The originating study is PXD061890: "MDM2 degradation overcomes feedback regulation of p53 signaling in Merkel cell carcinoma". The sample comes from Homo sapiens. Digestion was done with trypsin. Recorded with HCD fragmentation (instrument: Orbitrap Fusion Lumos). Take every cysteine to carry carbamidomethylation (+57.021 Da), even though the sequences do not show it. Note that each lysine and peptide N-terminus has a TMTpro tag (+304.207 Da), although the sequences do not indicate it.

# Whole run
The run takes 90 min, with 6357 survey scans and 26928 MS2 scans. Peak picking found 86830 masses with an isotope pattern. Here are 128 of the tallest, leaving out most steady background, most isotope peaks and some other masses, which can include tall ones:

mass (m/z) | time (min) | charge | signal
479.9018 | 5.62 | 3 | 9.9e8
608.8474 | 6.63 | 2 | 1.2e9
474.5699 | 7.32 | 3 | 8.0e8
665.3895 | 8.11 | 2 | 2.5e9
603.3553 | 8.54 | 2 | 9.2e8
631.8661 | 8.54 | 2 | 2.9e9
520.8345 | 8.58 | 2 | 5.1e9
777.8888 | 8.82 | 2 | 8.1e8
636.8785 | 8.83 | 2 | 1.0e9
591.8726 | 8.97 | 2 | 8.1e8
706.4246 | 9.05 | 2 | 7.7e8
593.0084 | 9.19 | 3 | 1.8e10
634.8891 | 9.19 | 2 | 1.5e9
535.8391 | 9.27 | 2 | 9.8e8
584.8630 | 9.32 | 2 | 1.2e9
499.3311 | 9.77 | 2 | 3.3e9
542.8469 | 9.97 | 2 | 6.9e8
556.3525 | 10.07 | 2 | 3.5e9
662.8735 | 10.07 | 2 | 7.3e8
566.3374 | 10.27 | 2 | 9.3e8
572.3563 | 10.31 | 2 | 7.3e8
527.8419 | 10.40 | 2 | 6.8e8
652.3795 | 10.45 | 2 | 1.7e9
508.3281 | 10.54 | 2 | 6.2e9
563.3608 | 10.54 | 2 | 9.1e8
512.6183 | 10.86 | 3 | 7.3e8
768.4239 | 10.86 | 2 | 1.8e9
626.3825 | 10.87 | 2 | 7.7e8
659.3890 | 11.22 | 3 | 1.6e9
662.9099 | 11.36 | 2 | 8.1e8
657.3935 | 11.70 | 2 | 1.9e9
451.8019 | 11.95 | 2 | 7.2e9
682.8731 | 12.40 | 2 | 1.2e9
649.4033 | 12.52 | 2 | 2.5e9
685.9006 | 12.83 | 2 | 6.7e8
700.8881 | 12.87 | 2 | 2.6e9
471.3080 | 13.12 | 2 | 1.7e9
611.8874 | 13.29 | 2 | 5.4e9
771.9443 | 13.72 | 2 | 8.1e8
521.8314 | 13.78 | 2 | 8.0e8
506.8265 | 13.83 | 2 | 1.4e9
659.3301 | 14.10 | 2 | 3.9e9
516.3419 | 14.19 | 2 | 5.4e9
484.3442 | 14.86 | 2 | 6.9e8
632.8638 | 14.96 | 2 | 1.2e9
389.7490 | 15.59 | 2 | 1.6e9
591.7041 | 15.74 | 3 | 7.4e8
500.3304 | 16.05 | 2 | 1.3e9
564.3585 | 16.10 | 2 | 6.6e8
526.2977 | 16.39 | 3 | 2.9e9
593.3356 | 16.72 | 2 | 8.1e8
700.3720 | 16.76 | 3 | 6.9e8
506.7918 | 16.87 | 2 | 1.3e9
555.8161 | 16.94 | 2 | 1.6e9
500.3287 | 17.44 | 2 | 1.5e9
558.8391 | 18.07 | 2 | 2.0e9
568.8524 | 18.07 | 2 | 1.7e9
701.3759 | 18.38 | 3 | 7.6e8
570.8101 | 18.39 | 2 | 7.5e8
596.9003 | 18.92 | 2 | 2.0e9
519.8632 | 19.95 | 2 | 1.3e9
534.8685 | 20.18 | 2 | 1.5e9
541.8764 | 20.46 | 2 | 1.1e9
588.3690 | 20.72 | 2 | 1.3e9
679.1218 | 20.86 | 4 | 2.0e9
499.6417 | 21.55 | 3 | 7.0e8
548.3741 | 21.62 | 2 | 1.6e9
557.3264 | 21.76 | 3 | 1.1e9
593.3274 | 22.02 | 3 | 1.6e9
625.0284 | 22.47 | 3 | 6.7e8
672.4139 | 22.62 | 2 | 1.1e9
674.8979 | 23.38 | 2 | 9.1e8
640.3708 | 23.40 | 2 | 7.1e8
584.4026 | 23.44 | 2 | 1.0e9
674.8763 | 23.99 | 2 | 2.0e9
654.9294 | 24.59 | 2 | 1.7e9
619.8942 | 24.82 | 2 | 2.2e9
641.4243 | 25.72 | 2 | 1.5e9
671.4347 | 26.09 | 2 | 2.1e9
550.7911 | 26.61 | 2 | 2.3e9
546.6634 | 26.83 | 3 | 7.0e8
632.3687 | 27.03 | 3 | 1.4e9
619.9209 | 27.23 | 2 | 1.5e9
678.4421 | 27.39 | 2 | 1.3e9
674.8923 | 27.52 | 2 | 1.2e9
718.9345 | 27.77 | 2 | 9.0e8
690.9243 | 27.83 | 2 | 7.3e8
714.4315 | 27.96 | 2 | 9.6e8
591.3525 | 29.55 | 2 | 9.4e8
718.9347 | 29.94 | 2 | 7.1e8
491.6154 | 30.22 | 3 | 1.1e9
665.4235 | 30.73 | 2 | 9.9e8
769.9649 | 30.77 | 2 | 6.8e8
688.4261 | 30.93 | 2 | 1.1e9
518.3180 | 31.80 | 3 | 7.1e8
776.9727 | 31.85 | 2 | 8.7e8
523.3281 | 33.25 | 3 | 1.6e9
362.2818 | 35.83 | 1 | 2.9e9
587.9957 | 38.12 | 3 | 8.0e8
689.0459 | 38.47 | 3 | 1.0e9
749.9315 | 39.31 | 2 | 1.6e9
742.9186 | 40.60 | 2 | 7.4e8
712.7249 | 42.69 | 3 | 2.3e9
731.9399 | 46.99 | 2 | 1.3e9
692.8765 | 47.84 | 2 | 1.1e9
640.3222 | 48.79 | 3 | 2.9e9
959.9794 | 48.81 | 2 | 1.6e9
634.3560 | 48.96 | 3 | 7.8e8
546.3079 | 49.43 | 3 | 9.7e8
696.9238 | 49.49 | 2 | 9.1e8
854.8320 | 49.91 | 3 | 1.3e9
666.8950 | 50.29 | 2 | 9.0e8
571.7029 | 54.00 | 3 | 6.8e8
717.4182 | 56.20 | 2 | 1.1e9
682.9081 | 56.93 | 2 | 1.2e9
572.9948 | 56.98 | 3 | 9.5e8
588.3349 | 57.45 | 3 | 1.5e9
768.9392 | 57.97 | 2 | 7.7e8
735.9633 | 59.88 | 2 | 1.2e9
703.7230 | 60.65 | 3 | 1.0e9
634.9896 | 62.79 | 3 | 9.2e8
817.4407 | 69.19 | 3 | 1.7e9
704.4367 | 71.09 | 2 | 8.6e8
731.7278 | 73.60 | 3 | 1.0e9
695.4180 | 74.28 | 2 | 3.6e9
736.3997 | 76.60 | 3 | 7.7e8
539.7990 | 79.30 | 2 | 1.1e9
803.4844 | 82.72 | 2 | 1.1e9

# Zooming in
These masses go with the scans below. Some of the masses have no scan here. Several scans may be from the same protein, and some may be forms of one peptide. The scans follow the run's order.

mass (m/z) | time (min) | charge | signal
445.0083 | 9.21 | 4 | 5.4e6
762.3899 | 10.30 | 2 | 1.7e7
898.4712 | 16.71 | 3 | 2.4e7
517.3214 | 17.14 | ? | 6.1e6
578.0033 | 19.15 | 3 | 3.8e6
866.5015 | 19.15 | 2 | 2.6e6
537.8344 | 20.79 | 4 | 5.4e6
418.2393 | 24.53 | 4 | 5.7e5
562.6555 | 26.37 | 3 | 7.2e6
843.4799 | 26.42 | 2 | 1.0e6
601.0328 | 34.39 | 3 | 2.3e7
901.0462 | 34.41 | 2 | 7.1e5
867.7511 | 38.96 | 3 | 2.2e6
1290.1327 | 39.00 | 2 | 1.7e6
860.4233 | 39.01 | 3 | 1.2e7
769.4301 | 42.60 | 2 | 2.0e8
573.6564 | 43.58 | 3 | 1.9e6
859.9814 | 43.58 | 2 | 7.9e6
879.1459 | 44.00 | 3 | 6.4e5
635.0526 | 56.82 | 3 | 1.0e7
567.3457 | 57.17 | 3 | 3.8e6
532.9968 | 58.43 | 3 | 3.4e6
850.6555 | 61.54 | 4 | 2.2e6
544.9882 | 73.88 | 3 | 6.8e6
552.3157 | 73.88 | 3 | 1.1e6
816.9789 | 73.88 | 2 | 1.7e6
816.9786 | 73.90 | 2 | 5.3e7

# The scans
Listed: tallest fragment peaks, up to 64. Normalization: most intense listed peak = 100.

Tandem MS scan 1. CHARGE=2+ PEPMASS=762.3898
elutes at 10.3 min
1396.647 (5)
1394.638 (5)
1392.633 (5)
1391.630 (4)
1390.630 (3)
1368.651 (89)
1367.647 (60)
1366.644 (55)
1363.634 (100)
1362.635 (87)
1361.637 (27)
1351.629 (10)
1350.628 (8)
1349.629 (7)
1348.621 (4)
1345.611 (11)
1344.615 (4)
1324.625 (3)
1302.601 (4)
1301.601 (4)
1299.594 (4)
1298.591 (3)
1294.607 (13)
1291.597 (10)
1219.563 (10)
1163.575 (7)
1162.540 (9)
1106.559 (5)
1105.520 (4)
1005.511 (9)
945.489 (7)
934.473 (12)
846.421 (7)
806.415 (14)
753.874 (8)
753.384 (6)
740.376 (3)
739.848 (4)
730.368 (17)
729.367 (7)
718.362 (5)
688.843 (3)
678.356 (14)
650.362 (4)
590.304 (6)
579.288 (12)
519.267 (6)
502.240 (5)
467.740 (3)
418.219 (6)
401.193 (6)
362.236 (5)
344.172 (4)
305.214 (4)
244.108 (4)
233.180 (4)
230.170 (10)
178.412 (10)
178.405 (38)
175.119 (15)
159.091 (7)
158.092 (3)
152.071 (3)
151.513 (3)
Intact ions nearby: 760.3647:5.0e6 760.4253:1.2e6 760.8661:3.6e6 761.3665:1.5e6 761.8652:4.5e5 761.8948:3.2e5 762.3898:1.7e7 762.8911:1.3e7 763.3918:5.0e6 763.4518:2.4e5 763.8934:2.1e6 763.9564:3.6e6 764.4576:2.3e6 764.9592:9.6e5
Assignments: y1-NH3 158.092; imm. W 159.091; y1 175.119; cleaved tag 305.214; y2-NH3 344.172; b1 362.236; y3-NH3 401.193; y3 418.219; y4-NH3 502.240; y4 519.267; b3 579.288; y5 590.304; a4 650.362; b4 678.356; y6 718.362; prec-H2O^2 753.384; prec-NH3^2 753.874; b5 806.415; y7 846.421; b6 934.473; y8 945.489; b7 1005.511; y9 1105.520; b8 1106.559; y10 1162.540; b9 1163.575
Suggested sequence: GGCVQQATGWR [0.99]

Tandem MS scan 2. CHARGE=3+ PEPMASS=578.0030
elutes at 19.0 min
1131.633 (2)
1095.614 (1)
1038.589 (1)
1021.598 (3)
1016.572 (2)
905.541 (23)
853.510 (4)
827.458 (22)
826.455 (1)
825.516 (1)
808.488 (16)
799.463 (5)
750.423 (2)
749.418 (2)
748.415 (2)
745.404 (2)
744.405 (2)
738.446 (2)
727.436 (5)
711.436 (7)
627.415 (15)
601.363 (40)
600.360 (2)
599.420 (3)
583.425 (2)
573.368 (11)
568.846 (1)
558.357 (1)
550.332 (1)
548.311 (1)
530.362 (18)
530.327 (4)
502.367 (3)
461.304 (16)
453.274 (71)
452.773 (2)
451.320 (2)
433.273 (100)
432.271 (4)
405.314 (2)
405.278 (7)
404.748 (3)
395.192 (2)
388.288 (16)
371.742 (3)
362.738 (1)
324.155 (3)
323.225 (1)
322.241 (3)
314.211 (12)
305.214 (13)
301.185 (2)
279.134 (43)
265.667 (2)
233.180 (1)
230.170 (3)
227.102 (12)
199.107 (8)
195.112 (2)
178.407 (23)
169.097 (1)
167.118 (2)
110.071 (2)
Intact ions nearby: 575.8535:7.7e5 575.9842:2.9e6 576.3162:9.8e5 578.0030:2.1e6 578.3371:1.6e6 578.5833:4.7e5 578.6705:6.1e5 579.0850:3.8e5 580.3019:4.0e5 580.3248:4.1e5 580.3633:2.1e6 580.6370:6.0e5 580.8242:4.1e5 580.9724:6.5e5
Assignments: int. PP-CO 167.118; int. PA 169.097; int. PP 195.112; int. PE-CO 199.107; int. PE 227.102; y2 279.134; cleaved tag 305.214; int. PEP 324.155; int. PAPE 395.192; y4^2 404.748; a1 405.278; b1 433.273; y5^2 453.274; int. PK-CO 502.367; b2 530.327; int. PK 530.362; a3 573.368; b3 601.363; int. PPK 627.415; y3 711.436; b8^2 727.436; a5 799.463; y4 808.488; b5 827.458; int. PEPPK 853.510; y5 905.541; y6-H2O 1016.572; y7 1131.633
Suggested sequence: QPAPEPPKPY [0.99]

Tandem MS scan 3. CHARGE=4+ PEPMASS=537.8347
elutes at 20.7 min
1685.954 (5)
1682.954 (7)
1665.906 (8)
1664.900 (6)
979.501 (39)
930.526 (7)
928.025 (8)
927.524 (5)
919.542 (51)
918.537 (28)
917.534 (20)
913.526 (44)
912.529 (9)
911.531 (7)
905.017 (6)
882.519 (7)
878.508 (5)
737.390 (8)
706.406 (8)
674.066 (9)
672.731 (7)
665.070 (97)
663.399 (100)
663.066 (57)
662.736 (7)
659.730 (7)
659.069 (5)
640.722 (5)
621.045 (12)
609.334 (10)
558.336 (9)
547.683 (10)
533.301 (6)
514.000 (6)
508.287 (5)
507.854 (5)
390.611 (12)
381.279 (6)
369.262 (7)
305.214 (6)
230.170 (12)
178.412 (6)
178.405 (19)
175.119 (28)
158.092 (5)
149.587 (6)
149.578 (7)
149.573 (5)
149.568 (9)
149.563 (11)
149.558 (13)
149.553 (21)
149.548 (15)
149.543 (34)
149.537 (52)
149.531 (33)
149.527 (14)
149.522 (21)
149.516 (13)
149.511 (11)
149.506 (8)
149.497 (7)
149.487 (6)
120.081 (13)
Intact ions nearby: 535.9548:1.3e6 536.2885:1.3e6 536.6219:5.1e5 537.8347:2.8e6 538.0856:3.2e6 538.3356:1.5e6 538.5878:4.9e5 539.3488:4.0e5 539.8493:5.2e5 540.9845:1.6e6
Assignments: y1-NH3 158.092; y1 175.119; cleaved tag 305.214; b1^2 369.262; b2^3 390.611; y4 508.287; b5^3 514.000; b6^3 547.683; y5 609.334; b8^3 621.045; y9^2 706.406; y8 979.501
Suggested sequence: KKPCITYGLR [0.90]

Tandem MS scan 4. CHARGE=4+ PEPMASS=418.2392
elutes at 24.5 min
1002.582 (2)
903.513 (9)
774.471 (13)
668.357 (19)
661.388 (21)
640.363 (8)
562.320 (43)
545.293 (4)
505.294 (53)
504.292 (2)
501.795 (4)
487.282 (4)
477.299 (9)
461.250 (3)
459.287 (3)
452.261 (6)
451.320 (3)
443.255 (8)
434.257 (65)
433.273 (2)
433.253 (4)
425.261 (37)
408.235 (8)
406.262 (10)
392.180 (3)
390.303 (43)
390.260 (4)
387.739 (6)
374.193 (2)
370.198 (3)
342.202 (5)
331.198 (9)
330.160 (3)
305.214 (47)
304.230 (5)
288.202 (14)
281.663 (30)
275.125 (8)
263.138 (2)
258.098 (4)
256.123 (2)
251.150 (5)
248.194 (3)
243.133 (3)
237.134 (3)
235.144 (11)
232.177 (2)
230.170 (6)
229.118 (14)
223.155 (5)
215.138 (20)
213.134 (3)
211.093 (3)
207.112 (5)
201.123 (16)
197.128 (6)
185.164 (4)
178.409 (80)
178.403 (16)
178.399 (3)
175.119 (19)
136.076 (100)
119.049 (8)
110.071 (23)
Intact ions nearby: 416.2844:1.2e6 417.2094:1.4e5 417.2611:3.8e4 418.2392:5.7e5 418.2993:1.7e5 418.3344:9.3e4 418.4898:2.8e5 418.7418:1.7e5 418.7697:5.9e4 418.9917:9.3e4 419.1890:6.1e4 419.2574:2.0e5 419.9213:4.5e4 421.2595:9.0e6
Assignments: imm. H 110.071; imm. Y 136.076; y1 175.119; int. VE-CO 201.123; y3^2 213.134; int. EL-CO 215.138; int. HI-CO 223.155; int. VE 229.118; int. YV-CO 235.144; int. VH 237.134; int. EL 243.133; int. HI 251.150; int. YV 263.138; int. HH 275.125; y4^2 281.663; y2 288.202; cleaved tag 305.214; y5^2 331.198; int. VEL 342.202; int. VHH 374.193; y6^2 387.739; int. YVE 392.180; a1 406.262; y3-NH3 408.235; y3 425.261; b1 434.257; y7-H2O^2 443.255; y7^2 452.261; a2 477.299; b2-H2O 487.282; y8^2 501.795; b2 505.294; y4-NH3 545.293; y4 562.320; a3 640.363; y5 661.388; b3 668.357; y6 774.471; y7 903.513; y8 1002.582
Suggested sequence: EAYVELVHHIR [0.99]

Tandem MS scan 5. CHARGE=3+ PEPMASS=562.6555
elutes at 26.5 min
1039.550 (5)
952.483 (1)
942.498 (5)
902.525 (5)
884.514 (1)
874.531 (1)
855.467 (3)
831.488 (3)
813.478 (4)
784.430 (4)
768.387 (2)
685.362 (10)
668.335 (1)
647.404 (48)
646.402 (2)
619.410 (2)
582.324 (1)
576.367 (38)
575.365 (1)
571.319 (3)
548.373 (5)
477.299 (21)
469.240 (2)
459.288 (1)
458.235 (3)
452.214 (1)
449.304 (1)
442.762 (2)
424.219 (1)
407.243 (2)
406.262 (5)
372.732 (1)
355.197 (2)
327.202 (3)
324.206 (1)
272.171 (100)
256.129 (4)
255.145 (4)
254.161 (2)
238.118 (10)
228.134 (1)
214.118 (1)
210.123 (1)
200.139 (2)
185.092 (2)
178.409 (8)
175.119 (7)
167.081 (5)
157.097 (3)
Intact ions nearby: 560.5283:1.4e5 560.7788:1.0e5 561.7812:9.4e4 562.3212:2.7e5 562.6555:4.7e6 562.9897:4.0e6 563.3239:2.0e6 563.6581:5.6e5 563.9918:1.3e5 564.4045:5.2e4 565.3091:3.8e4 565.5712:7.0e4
Assignments: int. PS-CO 157.097; int. PS-H2O 167.081; y1 175.119; int. PS 185.092; int. NL-CO 200.139; int. VN 214.118; int. NL 228.134; int. APS-H2O 238.118; y2-H2O 254.161; y2-NH3 255.145; int. APS 256.129; y2 272.171; int. VNL 327.202; int. VAPS 355.197; b1 406.262; a2 449.304; y4 458.235; b2-H2O 459.288; int. PSAVN 469.240; b2 477.299; a3 548.373; y5 571.319; b3 576.367; int. PSAVNL 582.324; a4 619.410; b4 647.404; y6-NH3 668.335; y6 685.362; y7 784.430; b6-H2O 813.478; b6 831.488; y8 855.467; a7 874.531; b7-H2O 884.514; b7 902.525; y9 942.498; y10 1039.550
Suggested sequence: TAVAPSAVNLADPR [0.99]

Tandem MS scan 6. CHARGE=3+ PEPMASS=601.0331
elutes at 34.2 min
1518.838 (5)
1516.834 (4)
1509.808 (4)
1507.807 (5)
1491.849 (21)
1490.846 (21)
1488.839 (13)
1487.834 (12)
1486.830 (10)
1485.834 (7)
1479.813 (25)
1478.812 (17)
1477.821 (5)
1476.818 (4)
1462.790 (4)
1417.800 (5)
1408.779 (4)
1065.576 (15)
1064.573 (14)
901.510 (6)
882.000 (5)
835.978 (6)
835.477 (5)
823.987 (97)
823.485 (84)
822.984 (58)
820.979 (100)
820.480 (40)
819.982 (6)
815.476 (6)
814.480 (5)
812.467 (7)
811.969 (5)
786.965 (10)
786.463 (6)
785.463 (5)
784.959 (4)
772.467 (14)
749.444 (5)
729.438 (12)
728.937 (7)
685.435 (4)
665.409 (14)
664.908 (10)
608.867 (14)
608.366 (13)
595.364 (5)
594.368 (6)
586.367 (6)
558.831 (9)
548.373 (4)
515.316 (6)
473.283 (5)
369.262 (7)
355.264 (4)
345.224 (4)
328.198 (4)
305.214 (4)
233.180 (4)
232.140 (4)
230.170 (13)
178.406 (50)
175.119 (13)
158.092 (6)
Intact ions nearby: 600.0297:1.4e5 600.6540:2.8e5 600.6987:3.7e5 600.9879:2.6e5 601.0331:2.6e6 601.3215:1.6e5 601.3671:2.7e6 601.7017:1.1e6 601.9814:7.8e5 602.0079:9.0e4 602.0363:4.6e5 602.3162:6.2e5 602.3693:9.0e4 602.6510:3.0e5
Assignments: y1-NH3 158.092; y1 175.119; y2 232.140; cleaved tag 305.214; y3-NH3 328.198; y3 345.224; b1^2 369.262; y4 473.283; b3^2 515.316; b4^2 558.831; y5 586.367; b5^2 608.366; b5^2+i 608.867; b6^2 664.908; b6^2+i 665.409; y6 685.435; b7^2 728.937; b7^2+i 729.438; y7 772.467; y8 901.510; y9 1064.573; y9+i 1065.576
Suggested sequence: KYESVLQLGR [0.99]

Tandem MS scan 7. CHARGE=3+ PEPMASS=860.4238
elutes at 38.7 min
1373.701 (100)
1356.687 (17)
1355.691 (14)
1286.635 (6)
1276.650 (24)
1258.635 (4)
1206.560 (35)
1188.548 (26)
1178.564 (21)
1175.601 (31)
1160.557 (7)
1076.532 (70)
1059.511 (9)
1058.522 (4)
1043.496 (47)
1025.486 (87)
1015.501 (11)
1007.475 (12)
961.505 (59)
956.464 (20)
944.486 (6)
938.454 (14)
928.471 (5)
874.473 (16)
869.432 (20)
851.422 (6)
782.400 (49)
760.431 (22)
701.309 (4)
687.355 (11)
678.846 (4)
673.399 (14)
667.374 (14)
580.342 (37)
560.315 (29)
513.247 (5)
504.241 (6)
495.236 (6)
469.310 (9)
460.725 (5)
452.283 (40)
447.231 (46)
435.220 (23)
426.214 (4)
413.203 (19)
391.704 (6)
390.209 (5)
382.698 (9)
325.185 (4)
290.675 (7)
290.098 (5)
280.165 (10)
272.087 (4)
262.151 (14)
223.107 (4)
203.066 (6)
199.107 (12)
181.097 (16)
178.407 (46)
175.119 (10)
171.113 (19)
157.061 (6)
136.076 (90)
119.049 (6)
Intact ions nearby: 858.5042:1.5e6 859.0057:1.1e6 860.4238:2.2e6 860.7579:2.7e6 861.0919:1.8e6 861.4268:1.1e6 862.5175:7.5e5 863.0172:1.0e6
Assignments: imm. Y 136.076; int. LG 171.113; y1 175.119; int. PT-H2O 181.097; int. PT 199.107; int. SD 203.066; y2 262.151; int. SDS-H2O 272.087; int. SDS 290.098; y3 390.209; int. PTVD 413.203; y4 447.231; b1 452.283; y5 560.315; b2 580.342; b3 667.374; y6 673.399; y13-NH3^2 678.846; y13^2 687.355; y7 760.431; b4 782.400; b5-H2O 851.422; b5 869.432; y8 874.473; a6 928.471; b6-H2O 938.454; y9-NH3 944.486; b6 956.464; y9 961.505; a7 1015.501; b7-H2O 1025.486; b7 1043.496; y10-H2O 1058.522; y10-NH3 1059.511; y10 1076.532; y11 1175.601; a8 1178.564; b8-H2O 1188.548; b8 1206.560; y12-H2O 1258.635; y12 1276.650; y13-H2O 1355.691; y13-H2O+i 1356.687; y13 1373.701
Suggested sequence: FQSDSSSYPTVDSNSLLGQSR [0.99]

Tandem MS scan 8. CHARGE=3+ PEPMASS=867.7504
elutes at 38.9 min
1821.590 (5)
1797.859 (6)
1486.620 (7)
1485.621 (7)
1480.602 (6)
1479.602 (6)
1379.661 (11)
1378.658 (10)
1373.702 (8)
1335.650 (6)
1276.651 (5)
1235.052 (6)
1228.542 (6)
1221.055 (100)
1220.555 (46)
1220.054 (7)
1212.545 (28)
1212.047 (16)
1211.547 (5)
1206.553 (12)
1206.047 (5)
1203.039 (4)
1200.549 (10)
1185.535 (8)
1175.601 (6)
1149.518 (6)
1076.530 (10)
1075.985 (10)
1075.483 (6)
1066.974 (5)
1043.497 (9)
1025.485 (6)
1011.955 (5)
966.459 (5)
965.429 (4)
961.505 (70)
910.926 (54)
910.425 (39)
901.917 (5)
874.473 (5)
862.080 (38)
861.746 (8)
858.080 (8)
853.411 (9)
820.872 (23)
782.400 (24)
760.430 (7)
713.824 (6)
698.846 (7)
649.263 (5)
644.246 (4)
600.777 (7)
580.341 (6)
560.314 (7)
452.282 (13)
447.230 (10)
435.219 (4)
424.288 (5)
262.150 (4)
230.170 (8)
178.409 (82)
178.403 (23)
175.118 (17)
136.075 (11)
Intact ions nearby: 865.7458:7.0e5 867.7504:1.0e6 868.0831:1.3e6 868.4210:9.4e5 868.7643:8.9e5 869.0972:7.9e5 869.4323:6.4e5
Assignments: no assignments
Suggested sequence: unassigned

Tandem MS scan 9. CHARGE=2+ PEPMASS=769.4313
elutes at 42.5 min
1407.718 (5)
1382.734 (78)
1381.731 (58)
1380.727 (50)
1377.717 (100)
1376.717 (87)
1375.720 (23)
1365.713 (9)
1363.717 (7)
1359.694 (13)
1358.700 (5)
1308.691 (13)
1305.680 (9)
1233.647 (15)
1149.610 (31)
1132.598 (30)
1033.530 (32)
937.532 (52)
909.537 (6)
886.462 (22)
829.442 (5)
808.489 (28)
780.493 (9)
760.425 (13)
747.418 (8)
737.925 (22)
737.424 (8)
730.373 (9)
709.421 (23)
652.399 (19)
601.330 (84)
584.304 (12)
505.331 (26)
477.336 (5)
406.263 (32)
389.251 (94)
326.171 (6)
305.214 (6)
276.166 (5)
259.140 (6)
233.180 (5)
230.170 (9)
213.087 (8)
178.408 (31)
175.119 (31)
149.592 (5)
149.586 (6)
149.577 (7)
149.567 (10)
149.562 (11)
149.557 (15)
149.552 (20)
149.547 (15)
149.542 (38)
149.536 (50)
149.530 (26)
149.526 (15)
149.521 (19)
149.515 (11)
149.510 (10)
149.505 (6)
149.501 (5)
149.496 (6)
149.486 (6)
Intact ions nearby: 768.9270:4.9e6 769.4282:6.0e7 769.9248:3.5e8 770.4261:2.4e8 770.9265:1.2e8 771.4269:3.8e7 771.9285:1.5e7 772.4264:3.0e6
Assignments: y1 175.119; y2-NH3 259.140; y2 276.166; cleaved tag 305.214; int. VEP 326.171; y3 389.251; b1 406.263; a2 477.336; b2 505.331; y5-NH3 584.304; y5 601.330; b3 652.399; b4 709.421; y6 730.373; prec-H2O^2 760.425; a5 780.493; b5 808.489; y7 829.442; y8 886.462; a6 909.537; b6 937.532; y9 1033.530; y10 1132.598; b8 1149.610
Suggested sequence: TVFGVEPDLTR [0.99]

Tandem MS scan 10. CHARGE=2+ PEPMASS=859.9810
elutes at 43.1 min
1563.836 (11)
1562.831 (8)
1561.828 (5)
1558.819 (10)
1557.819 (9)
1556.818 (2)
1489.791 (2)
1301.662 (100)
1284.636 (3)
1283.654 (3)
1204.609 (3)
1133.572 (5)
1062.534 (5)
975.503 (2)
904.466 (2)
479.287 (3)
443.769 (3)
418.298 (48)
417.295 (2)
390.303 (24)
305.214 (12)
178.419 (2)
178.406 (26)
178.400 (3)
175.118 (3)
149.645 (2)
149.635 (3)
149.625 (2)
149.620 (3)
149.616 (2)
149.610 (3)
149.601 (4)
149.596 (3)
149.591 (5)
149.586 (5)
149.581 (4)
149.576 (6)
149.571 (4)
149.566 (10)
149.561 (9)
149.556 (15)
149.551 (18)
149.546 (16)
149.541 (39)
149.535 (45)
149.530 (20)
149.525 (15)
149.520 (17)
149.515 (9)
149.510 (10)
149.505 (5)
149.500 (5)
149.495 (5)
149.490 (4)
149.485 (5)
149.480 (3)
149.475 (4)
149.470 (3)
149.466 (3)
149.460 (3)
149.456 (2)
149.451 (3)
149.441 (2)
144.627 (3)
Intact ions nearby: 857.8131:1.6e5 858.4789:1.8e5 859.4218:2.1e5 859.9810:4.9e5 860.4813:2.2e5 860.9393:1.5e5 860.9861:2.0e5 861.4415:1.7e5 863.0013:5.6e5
Assignments: y1 175.118; cleaved tag 305.214; a1 390.303; b1 418.298; y9 904.466; y10 975.503; y11 1062.534; y12 1133.572; y13 1204.609; y14-H2O 1283.654; y14-NH3 1284.636; y14 1301.662
Suggested sequence: IPAASAAAMNLASAR [0.99]

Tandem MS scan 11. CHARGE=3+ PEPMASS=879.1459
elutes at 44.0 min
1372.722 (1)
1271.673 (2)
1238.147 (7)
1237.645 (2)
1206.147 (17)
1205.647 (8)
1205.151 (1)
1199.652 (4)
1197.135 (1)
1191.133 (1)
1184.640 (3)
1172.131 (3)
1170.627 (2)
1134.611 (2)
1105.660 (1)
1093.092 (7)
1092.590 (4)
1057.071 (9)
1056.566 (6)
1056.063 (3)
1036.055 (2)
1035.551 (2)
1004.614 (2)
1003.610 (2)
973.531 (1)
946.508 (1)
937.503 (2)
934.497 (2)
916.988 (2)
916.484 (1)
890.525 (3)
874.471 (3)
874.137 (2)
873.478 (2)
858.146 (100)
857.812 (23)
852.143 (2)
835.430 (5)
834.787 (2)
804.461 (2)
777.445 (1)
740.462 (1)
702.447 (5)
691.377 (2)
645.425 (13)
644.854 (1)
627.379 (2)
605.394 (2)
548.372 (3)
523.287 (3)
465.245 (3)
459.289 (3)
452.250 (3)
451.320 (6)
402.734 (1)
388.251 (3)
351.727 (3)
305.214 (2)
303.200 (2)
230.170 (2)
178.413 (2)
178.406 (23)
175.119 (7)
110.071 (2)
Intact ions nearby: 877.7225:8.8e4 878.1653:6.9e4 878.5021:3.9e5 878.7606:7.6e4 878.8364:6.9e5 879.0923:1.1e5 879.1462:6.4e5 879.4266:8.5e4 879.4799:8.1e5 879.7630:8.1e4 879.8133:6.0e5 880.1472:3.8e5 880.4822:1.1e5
Assignments: y1 175.119; cleaved tag 305.214; b1 452.250; b2-CH4SO 459.289; b2 523.287; b4-CH4SO 627.379; y11^2 644.854; b4 691.377; b5-CH4SO 740.462; b5 804.461; y7 835.430; prec-CH4SO^3 857.812; y17^2 916.484; y17^2+i 916.988; y8 934.497; y20^2 1057.071; y21^2 1092.590; y21^2+i 1093.092; y10-NH3 1184.640; y11-NH3 1271.673; y12-NH3 1372.722
Suggested sequence: M(ox)APALSGANLTSPR(me)VPLSAYER [0.40]; another sequence or form [0.60]

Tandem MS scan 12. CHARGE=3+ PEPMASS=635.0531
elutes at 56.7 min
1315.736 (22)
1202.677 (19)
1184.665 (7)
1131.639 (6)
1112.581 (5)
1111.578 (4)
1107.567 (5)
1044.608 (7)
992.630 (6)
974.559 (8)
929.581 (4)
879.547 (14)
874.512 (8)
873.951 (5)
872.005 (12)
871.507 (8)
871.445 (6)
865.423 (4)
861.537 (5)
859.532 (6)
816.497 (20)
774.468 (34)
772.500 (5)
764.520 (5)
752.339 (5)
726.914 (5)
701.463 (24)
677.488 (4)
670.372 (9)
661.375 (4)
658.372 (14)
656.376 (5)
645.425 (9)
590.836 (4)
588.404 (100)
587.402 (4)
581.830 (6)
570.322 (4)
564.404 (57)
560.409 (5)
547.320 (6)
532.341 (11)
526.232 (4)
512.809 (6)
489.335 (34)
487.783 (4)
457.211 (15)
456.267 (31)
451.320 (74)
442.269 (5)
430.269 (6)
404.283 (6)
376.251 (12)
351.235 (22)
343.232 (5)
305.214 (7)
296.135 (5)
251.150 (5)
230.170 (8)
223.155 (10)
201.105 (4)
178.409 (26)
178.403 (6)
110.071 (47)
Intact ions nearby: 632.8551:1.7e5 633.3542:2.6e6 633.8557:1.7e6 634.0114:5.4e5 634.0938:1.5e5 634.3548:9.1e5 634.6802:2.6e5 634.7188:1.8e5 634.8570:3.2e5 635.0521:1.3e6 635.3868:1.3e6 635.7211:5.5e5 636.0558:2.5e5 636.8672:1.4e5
Assignments: imm. H 110.071; int. HI-CO 223.155; int. HI 251.150; int. SAH 296.135; cleaved tag 305.214; y3^2 351.235; b1 376.251; y5^2 430.269; y1 451.320; int. PMLD 457.211; y6^2 487.783; b2 489.335; a3 560.409; y2 564.404; b3 588.404; y9^2 658.372; b10^2 670.372; y3 701.463; b11^2 726.914; y4 772.500; b5 816.497; y5 859.532; b6 929.581; y6 974.559; b7 1044.608; b8 1131.639; b9-H2O 1184.665; b9 1202.677; y9 1315.736
Suggested sequence: ALVPMLDSAHIK [0.90]

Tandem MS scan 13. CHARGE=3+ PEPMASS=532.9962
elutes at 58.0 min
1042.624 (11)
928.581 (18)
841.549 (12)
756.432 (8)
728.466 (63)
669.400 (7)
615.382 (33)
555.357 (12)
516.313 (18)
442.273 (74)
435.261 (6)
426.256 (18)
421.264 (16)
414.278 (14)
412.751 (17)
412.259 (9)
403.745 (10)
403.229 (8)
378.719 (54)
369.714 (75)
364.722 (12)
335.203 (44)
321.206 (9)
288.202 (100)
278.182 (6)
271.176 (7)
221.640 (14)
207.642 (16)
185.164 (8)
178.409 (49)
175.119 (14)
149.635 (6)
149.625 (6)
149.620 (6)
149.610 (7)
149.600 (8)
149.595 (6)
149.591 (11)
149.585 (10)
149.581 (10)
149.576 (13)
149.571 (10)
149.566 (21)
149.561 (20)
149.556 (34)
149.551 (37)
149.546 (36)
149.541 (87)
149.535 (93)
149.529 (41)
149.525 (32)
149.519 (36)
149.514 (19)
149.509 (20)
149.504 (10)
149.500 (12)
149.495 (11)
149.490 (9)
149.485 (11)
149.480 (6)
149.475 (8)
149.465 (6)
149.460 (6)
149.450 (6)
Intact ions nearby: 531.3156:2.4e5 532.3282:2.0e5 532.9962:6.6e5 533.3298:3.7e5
Assignments: y1 175.119; b1^2 221.640; y2-NH3 271.176; b2^2 278.182; y2 288.202; b3^2 335.203; b4-H2O^2 369.714; b4^2 378.719; y3 403.229; a1 414.278; b5-H2O^2 426.256; b5^2 435.261; b1 442.273; y4 516.313; b2 555.357; y5 615.382; b3 669.400; y6 728.466; b4 756.432; y7 841.549; y8 928.581; y9 1042.624
Suggested sequence: HLNSILVLDLR [0.99]

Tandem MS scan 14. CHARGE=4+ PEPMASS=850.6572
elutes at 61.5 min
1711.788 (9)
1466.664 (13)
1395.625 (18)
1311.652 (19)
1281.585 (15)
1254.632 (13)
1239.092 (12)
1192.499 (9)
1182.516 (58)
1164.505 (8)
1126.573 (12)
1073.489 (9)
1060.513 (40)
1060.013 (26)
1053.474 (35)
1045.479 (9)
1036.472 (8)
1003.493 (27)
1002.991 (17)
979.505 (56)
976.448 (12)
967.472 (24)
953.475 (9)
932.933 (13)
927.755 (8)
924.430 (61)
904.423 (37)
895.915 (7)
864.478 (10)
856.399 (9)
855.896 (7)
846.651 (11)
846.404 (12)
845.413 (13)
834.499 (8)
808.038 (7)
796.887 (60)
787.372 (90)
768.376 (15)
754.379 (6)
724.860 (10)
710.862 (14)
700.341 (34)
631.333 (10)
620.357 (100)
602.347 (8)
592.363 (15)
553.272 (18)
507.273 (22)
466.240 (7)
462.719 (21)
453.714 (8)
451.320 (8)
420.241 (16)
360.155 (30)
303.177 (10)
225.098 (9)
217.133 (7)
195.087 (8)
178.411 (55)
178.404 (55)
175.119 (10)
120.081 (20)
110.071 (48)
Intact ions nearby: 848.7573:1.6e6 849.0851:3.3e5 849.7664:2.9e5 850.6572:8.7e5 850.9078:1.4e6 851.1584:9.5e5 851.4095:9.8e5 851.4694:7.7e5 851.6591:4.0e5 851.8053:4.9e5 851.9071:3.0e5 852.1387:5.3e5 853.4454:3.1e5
Assignments: imm. H 110.071; imm. F 120.081; y1 175.119; int. GH 195.087; int. HS 225.098; y3 303.177; int. PFD 360.155; b1 420.241; y8-H2O^2 453.714; y8^2 462.719; y4 466.240; b2 507.273; y5 553.272; a3 592.363; b3-H2O 602.347; b3 620.357; y6 700.341; b10^2 724.860; b11^2 768.376; y7 787.372; b12^2 796.887; b13^2 845.413; prec-NH3^4 846.404; prec-NH3^4+i 846.651; y15^2 855.896; y15^2+i 856.399; b5 864.478; y16-NH3^2 895.915; y16^2 904.423; y8 924.430; y17^2 932.933; b15^2 967.472; y18^2 976.448; b6 979.505; b16^2 1002.991; b16^2+i 1003.493; y19-NH3^2 1036.472; y9 1053.474; b17^2 1060.013; b17^2+i 1060.513; y20^2 1073.489; b7 1126.573; y10-H2O 1164.505; y10 1182.516; b8 1254.632; y11 1281.585; b9 1311.652; y12 1395.625; y13 1466.664
Suggested sequence: DSLPFDFQGHSGPPFANVEEHSFSYGAR [0.99]

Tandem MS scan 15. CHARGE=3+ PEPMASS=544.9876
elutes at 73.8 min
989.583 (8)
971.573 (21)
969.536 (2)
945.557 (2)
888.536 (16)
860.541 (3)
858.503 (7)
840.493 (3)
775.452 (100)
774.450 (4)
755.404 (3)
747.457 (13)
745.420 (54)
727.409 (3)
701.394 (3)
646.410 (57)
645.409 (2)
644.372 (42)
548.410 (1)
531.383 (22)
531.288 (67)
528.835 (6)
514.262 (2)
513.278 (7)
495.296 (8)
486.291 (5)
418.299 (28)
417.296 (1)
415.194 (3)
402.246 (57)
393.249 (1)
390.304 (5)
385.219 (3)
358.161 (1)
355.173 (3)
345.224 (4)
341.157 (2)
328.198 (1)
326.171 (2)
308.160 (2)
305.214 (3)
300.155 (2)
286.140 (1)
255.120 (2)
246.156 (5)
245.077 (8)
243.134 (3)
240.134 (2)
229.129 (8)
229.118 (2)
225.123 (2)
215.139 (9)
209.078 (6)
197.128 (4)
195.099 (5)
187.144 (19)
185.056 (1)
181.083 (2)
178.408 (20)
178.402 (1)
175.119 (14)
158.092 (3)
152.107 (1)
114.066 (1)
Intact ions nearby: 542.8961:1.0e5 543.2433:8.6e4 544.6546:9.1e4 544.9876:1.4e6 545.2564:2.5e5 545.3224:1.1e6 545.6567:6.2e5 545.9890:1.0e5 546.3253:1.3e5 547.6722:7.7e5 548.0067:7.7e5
Assignments: y1-NH3 158.092; y1 175.119; int. LT-CO 187.144; int. LT-H2O 197.128; int. LT 215.139; int. EL-H2O 225.123; int. LD 229.118; y2-NH3 229.129; int. EL 243.134; int. DE 245.077; y2 246.156; int. EGV 286.140; int. LEG 300.155; cleaved tag 305.214; y3-NH3 328.198; y3 345.224; int. LDE 358.161; y4-NH3 385.219; a1 390.304; y4 402.246; b1 418.299; y5-H2O 513.278; y5-NH3 514.262; y5 531.288; b2 531.383; y6 644.372; b3 646.410; y7-H2O 727.409; y7 745.420; a4 747.457; b4 775.452; y8-H2O 840.493; y8 858.503; a5 860.541; b5 888.536; y9-H2O 969.536; b6-H2O 971.573; b6 989.583
Suggested sequence: LLDELTLEGVAR [0.99]

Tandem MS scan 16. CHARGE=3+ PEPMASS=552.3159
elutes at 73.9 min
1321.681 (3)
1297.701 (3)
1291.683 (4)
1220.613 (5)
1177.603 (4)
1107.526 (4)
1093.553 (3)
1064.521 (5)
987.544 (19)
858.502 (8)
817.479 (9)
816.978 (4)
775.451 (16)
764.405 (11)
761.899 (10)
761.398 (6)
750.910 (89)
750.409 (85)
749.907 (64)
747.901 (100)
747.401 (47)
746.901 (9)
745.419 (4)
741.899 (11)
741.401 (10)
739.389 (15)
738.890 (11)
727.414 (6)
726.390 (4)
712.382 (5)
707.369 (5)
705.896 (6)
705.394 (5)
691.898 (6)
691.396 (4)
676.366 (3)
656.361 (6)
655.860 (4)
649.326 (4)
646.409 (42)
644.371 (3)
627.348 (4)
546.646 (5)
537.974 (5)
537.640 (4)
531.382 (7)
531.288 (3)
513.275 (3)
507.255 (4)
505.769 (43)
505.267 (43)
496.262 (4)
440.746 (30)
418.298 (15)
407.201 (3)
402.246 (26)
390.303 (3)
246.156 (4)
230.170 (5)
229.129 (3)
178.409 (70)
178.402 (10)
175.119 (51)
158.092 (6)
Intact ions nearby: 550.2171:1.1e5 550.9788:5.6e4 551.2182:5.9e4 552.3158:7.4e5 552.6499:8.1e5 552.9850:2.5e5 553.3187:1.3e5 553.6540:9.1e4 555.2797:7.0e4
Against scan 15, this peptide measures about 21.98 Da heavier. The peaks in common include scan 15's b3, y1, y2, y4, y5, y6, y7 and y8.
Assignments: y1-NH3 158.092; y1 175.119; y2-NH3 229.129; y2 246.156; a1 390.303; y4 402.246; b1 418.298; y9-H2O^2 496.262; y9^2 505.267; y9^2+i 505.769; y5-H2O 513.275; y5 531.288; b2 531.382; y6-NH3 627.348; y6 644.371; b3 646.409; y7-H2O 727.414; y7 745.419; y8 858.502; y10-NH3 1107.526; y11-NH3 1220.613
Suggested sequence: LLDELTLEGVAR, carrying a sodium ion in place of a proton (+21.982 Da) at an undetermined site [0.90]

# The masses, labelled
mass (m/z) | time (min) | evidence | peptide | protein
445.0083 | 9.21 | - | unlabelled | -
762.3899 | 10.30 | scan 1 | GGCVQQATGWR | RBM6
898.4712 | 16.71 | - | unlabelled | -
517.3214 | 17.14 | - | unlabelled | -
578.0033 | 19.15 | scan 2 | QPAPEPPKPY | SRRM2
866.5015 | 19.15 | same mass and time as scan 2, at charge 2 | QPAPEPPKPY | SRRM2
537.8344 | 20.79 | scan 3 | KKPCITYGLR | CNDP2
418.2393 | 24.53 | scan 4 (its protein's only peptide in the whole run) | EAYVELVHHIR | CDK5RAP1 (rests on one peptide)
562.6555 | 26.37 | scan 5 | TAVAPSAVNLADPR | SRRM2
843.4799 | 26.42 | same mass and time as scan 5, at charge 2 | TAVAPSAVNLADPR | SRRM2
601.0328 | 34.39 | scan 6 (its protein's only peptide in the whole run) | KYESVLQLGR | ARFIP2 (rests on one peptide)
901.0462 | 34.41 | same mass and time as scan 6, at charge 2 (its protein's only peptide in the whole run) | KYESVLQLGR | ARFIP2 (rests on one peptide)
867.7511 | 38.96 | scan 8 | unlabelled | -
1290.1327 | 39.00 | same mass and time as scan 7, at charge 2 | FQSDSSSYPTVDSNSLLGQSR | SRRM2
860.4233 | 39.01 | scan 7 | FQSDSSSYPTVDSNSLLGQSR | SRRM2
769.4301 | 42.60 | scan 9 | TVFGVEPDLTR | CNDP2
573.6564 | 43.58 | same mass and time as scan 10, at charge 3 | IPAASAAAMNLASAR | SRRM2
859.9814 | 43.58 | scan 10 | IPAASAAAMNLASAR | SRRM2
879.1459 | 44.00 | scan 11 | M(ox)APALSGANLTSPR(me)VPLSAYER (only a guess) | SRRM2, if the peptide is right
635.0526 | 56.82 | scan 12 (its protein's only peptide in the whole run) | ALVPMLDSAHIK | DCTN3 (rests on one peptide)
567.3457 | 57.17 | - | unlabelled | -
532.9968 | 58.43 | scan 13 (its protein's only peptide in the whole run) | HLNSILVLDLR | LRRC40 (rests on one peptide)
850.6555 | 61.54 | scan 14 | DSLPFDFQGHSGPPFANVEEHSFSYGAR | RBM6
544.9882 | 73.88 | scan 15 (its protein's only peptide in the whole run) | LLDELTLEGVAR | SIRT2 (rests on one peptide)
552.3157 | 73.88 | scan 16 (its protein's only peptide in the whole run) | LLDELTLEGVAR with a sodium ion in place of a proton (+21.982 Da) (unlocalised) | SIRT2 (rests on one peptide)
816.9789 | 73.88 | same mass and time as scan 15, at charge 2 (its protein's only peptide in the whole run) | LLDELTLEGVAR | SIRT2 (rests on one peptide)
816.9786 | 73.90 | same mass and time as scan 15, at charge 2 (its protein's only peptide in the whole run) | LLDELTLEGVAR | SIRT2 (rests on one peptide)

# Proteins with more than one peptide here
- Scans 1 and 14: 2 peptides of RNA-binding protein 6 (RBM6, P78332). These scans cover residues 51-78 and 1055-1065 of its 1123 residues.
- Scans 2, 5, 7 and 10: 4 peptides of Serine/arginine repetitive matrix protein 2 (SRRM2, Q9UQ35). These scans cover residues 162-171, 1138-1158, 2232-2246 and 2275-2288 of its 2752 residues. Scan 11 may belong here too.
- Scans 3 and 9: 2 peptides of Cytosolic non-specific dipeptidase (CNDP2, Q96KP4). These scans cover residues 202-211 and 403-413 of its 475 residues.